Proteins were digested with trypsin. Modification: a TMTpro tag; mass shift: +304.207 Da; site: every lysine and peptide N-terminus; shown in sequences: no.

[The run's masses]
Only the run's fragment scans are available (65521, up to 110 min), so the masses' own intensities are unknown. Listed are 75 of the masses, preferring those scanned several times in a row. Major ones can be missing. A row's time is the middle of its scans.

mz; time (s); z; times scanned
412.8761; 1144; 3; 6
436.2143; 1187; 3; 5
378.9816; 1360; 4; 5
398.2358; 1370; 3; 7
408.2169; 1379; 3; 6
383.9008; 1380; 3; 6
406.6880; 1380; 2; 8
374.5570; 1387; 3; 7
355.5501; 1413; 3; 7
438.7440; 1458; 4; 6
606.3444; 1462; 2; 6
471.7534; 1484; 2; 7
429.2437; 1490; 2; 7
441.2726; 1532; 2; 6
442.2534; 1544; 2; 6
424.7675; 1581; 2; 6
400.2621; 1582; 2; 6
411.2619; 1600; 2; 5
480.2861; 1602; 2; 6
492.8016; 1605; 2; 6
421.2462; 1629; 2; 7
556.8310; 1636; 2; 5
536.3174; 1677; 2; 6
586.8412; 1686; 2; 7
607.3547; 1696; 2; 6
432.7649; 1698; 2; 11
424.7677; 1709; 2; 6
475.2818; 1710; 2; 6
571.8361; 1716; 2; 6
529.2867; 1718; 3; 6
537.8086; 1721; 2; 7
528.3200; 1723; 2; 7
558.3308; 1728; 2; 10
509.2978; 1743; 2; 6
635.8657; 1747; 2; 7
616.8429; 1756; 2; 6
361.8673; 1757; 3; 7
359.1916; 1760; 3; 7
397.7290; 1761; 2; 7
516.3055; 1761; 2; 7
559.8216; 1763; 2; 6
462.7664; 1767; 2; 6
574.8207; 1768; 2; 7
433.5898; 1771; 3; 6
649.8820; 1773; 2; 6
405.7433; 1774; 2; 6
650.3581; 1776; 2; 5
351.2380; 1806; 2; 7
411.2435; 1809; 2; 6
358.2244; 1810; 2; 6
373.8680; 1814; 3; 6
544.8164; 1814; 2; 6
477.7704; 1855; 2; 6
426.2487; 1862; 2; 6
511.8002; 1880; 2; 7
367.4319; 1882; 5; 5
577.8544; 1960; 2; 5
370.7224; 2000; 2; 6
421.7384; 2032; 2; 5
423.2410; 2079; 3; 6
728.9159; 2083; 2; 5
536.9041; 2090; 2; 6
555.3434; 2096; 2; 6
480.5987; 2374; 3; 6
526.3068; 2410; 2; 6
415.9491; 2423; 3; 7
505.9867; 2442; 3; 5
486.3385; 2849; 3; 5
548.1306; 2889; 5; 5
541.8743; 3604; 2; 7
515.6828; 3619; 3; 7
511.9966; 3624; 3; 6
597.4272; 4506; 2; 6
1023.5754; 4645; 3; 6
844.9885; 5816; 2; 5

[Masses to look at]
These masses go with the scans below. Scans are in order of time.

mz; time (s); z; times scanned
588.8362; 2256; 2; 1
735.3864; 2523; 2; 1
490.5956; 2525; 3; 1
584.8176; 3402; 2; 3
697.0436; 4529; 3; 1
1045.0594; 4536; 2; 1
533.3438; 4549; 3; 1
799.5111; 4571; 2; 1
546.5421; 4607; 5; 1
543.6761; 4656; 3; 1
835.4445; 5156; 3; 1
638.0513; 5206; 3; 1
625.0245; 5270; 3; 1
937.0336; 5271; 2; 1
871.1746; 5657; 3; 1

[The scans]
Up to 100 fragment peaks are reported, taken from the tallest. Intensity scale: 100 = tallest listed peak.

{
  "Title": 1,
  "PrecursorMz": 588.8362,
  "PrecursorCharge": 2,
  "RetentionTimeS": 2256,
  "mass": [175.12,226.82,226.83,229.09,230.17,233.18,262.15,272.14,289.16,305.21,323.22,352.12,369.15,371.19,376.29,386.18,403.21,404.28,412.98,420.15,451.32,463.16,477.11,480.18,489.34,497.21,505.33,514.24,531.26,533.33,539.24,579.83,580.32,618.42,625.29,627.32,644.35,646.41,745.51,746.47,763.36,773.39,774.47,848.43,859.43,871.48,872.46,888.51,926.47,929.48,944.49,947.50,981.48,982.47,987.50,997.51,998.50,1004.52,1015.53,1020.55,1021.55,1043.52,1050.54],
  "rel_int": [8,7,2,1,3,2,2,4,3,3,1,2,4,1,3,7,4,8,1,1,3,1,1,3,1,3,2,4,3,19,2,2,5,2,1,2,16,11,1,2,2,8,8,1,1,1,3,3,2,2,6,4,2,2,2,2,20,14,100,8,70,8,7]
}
Candidates:
1. VEIQNNR, 99%
Annotation:
175.12: y1
272.14: y2-NH3
289.16: y2
305.21: intact tag
371.19: internal-EIQ
376.29: a1
386.18: y3-NH3
403.21: y3
404.28: b1
505.33: a2
514.24: y4-NH3
531.26: y4
533.33: b2
579.83: p-H2O^2+
580.32: p-NH3^2+
618.42: a3
627.32: y5-NH3
644.35: y5
646.41: b3
746.47: a4
773.39: y6
774.47: b4
871.48: b5-NH3
888.51: b5

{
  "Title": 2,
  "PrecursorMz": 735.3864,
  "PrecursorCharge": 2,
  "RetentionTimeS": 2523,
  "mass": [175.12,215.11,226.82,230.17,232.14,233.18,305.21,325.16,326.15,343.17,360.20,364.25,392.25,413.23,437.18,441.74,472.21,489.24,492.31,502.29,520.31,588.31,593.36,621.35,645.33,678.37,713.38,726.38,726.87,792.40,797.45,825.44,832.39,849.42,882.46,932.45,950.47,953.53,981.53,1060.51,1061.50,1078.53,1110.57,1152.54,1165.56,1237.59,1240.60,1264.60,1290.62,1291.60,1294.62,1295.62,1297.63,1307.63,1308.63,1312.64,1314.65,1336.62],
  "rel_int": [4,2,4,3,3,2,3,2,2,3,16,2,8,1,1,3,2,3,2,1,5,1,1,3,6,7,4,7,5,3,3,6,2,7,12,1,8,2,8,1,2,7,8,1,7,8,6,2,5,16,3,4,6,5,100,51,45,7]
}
Candidates:
1. SQTGFGVEQGR, 99%
Annotation:
175.12: y1
215.11: y2-NH3
232.14: y2
305.21: intact tag
343.17: y3-NH3
360.20: y3
364.25: a1
392.25: b1
472.21: y4-NH3
489.24: y4
492.31: a2
502.29: b2-H2O
520.31: b2
588.31: y5
593.36: a3
621.35: b3
645.33: y6
678.37: b4
726.38: p-H2O^2+
726.87: p-NH3^2+
792.40: y7
797.45: a5
825.44: b5
832.39: y8-NH3
849.42: y8
882.46: b6
950.47: y9
953.53: a7
981.53: b7
1060.51: y10-H2O
1061.50: y10-NH3
1078.53: y10
1110.57: b8

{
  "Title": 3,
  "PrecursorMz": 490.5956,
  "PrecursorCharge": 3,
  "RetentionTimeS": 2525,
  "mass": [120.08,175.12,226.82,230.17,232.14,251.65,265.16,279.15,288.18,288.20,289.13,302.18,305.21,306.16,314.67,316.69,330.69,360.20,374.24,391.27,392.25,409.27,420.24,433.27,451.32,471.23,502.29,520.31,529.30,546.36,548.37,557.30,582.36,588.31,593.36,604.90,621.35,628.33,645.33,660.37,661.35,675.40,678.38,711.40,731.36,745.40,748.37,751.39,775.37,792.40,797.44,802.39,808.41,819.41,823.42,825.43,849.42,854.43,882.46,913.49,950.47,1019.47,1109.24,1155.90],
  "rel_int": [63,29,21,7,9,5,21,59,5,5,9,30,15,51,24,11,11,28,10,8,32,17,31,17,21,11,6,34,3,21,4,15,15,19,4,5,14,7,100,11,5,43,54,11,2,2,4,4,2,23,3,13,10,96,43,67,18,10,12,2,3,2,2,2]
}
Same neutral mass as scan 2, at another charge and at about the same time. Recurring here: that scan's y1, y2, y3, y5, y6, y7, y8 and y9.
Candidates:
1. SQTGFGVEQGR, 99%
Annotation:
120.08: F immonium
175.12: y1
232.14: y2
305.21: intact tag
360.20: y3
392.25: b1
471.23: y4-H2O
502.29: b2-H2O
520.31: b2
588.31: y5
593.36: a3
621.35: b3
645.33: y6
660.37: b4-H2O
661.35: b4-NH3
678.38: b4
775.37: y7-NH3
792.40: y7
808.41: b5-NH3
825.43: b5
849.42: y8
882.46: b6
950.47: y9

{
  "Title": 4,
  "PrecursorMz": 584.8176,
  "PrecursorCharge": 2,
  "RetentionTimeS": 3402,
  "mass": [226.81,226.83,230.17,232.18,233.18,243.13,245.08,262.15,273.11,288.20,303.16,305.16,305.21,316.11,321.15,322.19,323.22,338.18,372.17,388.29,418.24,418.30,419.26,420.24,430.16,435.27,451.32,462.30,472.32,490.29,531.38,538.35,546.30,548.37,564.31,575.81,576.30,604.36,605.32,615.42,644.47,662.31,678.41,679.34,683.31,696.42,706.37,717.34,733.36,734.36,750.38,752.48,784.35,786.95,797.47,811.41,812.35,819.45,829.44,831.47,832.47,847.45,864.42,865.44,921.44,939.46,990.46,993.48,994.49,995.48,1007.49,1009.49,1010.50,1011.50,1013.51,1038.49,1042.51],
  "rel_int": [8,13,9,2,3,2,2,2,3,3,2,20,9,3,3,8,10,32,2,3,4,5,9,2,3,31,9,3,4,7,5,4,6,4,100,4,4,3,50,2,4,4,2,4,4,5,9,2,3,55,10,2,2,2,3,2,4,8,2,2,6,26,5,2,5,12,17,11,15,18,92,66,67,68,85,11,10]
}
Candidates:
1. NADELFR, 99%
Annotation:
305.16: y2-NH3
305.21: intact tag
316.11: internal-ADE
322.19: y2
418.24: y3-NH3
419.26: b1
435.27: y3
462.30: a2
490.29: b2
546.30: y4-H2O
564.31: y4
575.81: p-H2O^2+
576.30: p-NH3^2+
605.32: b3
662.31: y5-NH3
679.34: y5
706.37: a4
717.34: b4-NH3
734.36: b4

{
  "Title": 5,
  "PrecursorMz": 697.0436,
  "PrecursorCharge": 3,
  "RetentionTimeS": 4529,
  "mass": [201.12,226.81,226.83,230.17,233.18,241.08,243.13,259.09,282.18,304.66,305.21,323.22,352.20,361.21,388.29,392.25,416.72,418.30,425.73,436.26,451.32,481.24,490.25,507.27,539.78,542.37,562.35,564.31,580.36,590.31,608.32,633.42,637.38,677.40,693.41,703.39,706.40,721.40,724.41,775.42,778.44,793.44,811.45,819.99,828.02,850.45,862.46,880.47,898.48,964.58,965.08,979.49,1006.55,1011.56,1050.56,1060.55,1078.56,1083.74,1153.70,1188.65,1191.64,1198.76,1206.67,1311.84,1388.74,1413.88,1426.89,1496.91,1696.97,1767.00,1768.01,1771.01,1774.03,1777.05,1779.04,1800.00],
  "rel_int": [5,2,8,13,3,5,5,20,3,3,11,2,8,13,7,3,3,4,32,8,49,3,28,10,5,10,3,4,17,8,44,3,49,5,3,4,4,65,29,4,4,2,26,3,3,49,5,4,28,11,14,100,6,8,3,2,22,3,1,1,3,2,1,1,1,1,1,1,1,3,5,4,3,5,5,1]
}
Candidates:
1. SDTLEEVLSSSGEK, 99%
Annotation:
201.12: internal-LS
241.08: internal-EE-H2O
243.13: internal-LE
259.09: internal-EE
305.21: intact tag
392.25: b1
451.32: y1
507.27: b2
562.35: y2-H2O
580.36: y2
590.31: b3-H2O
608.32: b3
637.38: y3
693.41: a4
703.39: b4-H2O
706.40: y4-H2O
721.40: b4
724.41: y4
793.44: y5-H2O
811.45: y5
850.45: b5
880.47: y6-H2O
898.48: y6
979.49: b6
1011.56: y7
1050.56: a7
1060.55: b7-H2O
1078.56: b7
1191.64: b8

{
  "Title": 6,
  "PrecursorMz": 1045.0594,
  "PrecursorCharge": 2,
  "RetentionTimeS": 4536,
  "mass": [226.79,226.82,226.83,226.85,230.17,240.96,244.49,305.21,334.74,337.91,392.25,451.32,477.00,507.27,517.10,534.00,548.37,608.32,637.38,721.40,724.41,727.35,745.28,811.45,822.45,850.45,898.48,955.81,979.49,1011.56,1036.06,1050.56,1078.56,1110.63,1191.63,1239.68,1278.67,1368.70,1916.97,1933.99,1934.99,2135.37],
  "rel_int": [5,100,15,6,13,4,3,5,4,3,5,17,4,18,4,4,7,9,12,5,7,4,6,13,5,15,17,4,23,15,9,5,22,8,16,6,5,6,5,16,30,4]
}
Same neutral mass as scan 5, at another charge and at about the same time. Recurring here: that scan's b7, b8, y1, y3, y4, y5, y6 and y7.
Candidates:
1. SDTLEEVLSSSGEK, 99%
Annotation:
305.21: intact tag
392.25: b1
451.32: y1
507.27: b2
608.32: b3
637.38: y3
721.40: b4
724.41: y4
811.45: y5
822.45: a5
850.45: b5
898.48: y6
979.49: b6
1011.56: y7
1036.06: p-H2O^2+
1050.56: a7
1078.56: b7
1110.63: y8
1191.63: b8
1239.68: y9
1278.67: b9
1368.70: y10

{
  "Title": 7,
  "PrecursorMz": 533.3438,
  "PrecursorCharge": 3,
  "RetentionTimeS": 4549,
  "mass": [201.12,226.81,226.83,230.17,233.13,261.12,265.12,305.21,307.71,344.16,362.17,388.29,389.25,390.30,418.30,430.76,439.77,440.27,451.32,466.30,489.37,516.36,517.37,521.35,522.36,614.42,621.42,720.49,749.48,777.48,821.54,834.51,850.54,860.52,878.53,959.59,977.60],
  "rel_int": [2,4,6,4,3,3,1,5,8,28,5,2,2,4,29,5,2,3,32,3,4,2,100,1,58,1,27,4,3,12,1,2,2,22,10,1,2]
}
Candidates:
1. LVPYTVVAK, 99%
Annotation:
201.12: internal-TV
233.13: internal-PY-CO
261.12: internal-PY
265.12: internal-YT
305.21: intact tag
344.16: internal-PYT-H2O
362.17: internal-PYT
390.30: a1
418.30: b1
451.32: y1
489.37: a2
517.37: b2
522.36: y2
614.42: b3
621.42: y3
720.49: y4
749.48: a4
777.48: b4
821.54: y5
850.54: a5
860.52: b5-H2O
878.53: b5
959.59: b6-H2O
977.60: b6

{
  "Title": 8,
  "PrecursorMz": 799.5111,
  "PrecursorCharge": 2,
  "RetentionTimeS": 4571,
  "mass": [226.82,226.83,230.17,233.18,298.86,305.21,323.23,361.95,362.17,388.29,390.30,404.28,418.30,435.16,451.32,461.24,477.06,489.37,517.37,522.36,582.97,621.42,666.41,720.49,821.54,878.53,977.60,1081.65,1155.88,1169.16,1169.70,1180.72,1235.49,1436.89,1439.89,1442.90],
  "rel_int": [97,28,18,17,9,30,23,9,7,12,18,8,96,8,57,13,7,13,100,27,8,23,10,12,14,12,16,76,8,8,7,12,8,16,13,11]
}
Same neutral mass as scan 7, at another charge and at about the same time. The peaks in common include scan 7's b2, b5, b6, y1, y2, y3, y4 and y5.
Candidates:
1. LVPYTVVAK, 99%
Annotation:
305.21: intact tag
362.17: internal-PYT
390.30: a1
418.30: b1
451.32: y1
461.24: internal-VPYT
489.37: a2
517.37: b2
522.36: y2
621.42: y3
720.49: y4
821.54: y5
878.53: b5
977.60: b6
1081.65: y7
1180.72: y8

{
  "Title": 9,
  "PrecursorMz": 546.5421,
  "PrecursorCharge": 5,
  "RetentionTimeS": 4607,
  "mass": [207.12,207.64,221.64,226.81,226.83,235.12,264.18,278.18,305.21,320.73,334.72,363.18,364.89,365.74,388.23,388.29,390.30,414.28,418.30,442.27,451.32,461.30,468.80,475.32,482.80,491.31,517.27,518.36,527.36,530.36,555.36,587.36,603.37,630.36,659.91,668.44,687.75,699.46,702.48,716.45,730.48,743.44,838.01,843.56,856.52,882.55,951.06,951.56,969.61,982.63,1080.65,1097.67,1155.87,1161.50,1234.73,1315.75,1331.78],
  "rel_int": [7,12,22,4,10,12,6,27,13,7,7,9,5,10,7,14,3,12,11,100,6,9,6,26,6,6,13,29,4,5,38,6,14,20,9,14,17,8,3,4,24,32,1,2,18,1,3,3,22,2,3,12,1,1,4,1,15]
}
Candidates:
1. HLLPSLKPHQLILLENVR, 99%
Annotation:
207.12: internal-PH-CO
221.64: b1^2+
235.12: internal-PH
278.18: b2^2+
305.21: intact tag
334.72: b3^2+
363.18: internal-PHQ
388.23: y3
414.28: a1
442.27: b1
517.27: y4
527.36: a2
530.36: internal-KP
555.36: b2
587.36: b10^3+
630.36: y5
668.44: b3
687.75: y15^3+
699.46: b7^2+
730.48: internal-PSLK
743.44: y6
856.52: y7
969.61: y8
1080.65: y9-NH3
1097.67: y9
1234.73: y10
1331.78: y11

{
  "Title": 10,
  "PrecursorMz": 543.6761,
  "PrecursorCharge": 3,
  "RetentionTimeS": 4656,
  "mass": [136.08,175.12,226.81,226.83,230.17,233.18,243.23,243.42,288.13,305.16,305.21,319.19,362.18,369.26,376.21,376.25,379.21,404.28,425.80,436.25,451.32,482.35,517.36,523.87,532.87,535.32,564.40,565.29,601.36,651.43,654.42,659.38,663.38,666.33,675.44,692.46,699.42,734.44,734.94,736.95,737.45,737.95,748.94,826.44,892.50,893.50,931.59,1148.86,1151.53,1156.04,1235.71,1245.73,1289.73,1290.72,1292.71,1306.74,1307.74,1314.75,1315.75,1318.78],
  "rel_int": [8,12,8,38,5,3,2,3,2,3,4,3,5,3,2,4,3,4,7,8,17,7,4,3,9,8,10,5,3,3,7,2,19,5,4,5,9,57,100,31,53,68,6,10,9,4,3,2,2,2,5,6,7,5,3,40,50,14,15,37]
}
Candidates:
1. KLLTWGFR, 90%
Annotation:
175.12: y1
305.16: y2-NH3
305.21: intact tag
362.18: y3-NH3
369.26: b1^2+
379.21: y3
425.80: b2^2+
482.35: b3^2+
523.87: b4-H2O^2+
532.87: b4^2+
565.29: y4
654.42: b6^2+
666.33: y5
892.50: y7

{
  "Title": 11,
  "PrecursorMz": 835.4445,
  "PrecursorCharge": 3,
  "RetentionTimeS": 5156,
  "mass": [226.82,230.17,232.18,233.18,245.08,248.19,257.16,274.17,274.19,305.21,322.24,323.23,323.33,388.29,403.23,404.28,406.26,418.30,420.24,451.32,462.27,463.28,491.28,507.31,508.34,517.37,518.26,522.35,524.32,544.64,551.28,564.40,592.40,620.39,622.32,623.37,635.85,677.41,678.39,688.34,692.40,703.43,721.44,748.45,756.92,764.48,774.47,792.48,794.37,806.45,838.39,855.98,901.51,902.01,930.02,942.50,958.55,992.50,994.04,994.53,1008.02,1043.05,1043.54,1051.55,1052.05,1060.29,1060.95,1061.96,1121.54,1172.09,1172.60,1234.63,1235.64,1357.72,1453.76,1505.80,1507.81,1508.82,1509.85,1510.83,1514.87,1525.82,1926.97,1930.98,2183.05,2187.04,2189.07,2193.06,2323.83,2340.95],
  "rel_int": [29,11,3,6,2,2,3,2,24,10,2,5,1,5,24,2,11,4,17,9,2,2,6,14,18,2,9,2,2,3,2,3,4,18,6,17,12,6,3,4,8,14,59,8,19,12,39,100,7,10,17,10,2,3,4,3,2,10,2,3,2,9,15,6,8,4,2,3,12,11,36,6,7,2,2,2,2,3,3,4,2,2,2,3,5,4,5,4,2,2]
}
Candidates:
1. DAMTDKIEVVFEDEVR, 99%
Annotation:
257.16: y2-NH3
274.19: y2
305.21: intact tag
403.23: y3
420.24: b1
463.28: a2
491.28: b2
518.26: y4
622.32: b3
635.85: b6^2+
692.40: b7^2+
756.92: b8^2+
794.37: y6
806.45: b9^2+
838.39: b5
855.98: b10^2+
992.50: y8
994.04: b12^2+
994.53: b12^2+ isotope
1043.05: y15^2+
1043.54: y15^2+ isotope
1051.55: b13^2+
1052.05: b13^2+ isotope
1121.54: y9
1234.63: y10
1235.64: y10 isotope

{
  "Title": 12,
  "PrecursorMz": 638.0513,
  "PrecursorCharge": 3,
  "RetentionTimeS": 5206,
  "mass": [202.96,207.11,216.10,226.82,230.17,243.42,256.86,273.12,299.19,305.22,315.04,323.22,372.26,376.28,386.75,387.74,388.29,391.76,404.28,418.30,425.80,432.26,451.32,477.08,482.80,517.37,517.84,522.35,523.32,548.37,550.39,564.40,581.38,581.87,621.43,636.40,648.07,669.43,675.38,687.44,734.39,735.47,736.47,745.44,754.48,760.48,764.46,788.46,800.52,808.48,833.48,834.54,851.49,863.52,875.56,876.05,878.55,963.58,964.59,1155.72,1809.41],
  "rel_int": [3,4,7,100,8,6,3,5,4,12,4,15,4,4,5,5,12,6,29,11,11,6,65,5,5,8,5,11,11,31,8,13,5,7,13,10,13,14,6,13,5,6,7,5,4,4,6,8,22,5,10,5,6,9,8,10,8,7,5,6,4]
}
Candidates:
1. AFLQSLTGELPK, 95%
Annotation:
305.22: intact tag
386.75: y4-H2O^2+
451.32: y1
523.32: b2
548.37: y2
636.40: b3
736.47: a4
764.46: b4
833.48: b5-H2O
851.49: b5

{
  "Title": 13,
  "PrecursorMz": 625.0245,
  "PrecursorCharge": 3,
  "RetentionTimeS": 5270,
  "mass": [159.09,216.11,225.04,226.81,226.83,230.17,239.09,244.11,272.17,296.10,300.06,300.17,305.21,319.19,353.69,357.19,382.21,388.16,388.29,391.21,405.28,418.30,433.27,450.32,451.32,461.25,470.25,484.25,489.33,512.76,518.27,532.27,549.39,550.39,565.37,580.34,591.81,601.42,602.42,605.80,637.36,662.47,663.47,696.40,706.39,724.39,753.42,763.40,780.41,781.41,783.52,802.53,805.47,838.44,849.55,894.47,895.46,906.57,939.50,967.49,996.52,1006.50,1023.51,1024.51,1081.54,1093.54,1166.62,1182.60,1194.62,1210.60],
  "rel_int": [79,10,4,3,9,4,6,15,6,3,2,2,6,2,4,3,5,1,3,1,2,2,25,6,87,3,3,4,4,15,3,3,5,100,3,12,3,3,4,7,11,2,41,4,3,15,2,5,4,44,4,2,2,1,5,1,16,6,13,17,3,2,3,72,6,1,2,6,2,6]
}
Candidates:
1. QFGSGWGWLVK, 99%
Annotation:
159.09: W immonium
216.11: internal-GW-CO
244.11: internal-GW
272.17: internal-WL-CO
300.17: internal-WL
305.21: intact tag
357.19: internal-GWL
388.16: internal-GSGW
405.28: a1
433.27: b1
451.32: y1
550.39: y2
580.34: b2
637.36: b3
663.47: y3
696.40: a4
724.39: b4
753.42: a5
763.40: b5-H2O
781.41: b5
849.55: y4
906.57: y5
939.50: a6
967.49: b6
996.52: a7
1006.50: b7-H2O
1024.51: b7
1182.60: a8
1210.60: b8

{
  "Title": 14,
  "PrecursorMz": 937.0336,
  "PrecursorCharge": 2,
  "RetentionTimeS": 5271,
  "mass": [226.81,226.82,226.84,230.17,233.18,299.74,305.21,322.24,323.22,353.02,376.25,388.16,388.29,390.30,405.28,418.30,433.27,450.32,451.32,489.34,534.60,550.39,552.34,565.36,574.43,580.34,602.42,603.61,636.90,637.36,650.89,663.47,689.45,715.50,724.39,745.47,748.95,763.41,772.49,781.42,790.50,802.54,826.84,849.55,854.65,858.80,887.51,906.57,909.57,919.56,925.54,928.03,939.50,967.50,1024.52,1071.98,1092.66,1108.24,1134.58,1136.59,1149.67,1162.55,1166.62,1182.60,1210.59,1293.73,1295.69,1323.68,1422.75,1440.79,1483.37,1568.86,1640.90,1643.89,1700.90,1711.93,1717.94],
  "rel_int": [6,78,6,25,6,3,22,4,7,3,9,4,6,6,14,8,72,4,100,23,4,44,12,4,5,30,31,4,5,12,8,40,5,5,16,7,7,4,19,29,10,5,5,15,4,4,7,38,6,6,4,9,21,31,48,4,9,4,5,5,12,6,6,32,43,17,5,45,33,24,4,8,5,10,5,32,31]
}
Same neutral mass as scan 13, in a different charge state and at about the same time. Recurring here: that scan's b6, b7, b8, y1, y2, y3, y4 and y5.
Candidates:
1. QFGSGWGWLVK, 99%
Annotation:
305.21: intact tag
388.16: internal-GSGW
405.28: a1
433.27: b1
451.32: y1
550.39: y2
552.34: a2
580.34: b2
637.36: b3
663.47: y3
724.39: b4
763.41: b5-H2O
781.42: b5
849.55: y4
906.57: y5
928.03: p-H2O^2+
939.50: a6
967.50: b6
1024.52: b7
1092.66: y6
1149.67: y7
1182.60: a8
1210.59: b8
1293.73: y9
1295.69: a9
1323.68: b9
1422.75: b10
1440.79: y10

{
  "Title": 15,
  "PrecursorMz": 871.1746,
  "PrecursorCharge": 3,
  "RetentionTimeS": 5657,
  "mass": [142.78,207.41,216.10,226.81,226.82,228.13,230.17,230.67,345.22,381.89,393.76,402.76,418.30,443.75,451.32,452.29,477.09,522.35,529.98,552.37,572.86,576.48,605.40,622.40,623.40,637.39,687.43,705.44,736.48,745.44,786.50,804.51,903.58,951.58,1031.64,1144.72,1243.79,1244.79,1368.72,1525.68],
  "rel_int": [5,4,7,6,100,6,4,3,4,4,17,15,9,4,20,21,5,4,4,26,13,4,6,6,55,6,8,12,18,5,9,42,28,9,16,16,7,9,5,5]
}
Candidates:
1. ILSSVVQLVTNSDSQIATK, 99%
Annotation:
216.10: internal-TN
228.13: internal-VQ
418.30: b1
451.32: y1
552.37: y2
605.40: y3-H2O
623.40: y3
687.43: b4-H2O
705.44: b4
736.48: y4
786.50: b5-H2O
804.51: b5
903.58: b6
951.58: y6
1031.64: b7
1144.72: b8
1243.79: b9
1244.79: b9 isotope
1368.72: y10

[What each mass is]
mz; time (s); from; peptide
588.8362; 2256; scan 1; VEIQNNR
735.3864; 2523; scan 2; SQTGFGVEQGR
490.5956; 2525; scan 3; SQTGFGVEQGR
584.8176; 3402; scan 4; NADELFR
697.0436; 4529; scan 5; SDTLEEVLSSSGEK
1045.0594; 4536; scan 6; SDTLEEVLSSSGEK
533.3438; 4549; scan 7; LVPYTVVAK
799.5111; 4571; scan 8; LVPYTVVAK
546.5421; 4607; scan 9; HLLPSLKPHQLILLENVR
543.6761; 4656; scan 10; KLLTWGFR
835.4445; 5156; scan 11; DAMTDKIEVVFEDEVR
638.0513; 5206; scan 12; AFLQSLTGELPK
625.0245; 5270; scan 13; QFGSGWGWLVK
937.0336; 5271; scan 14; QFGSGWGWLVK
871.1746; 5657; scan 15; ILSSVVQLVTNSDSQIATK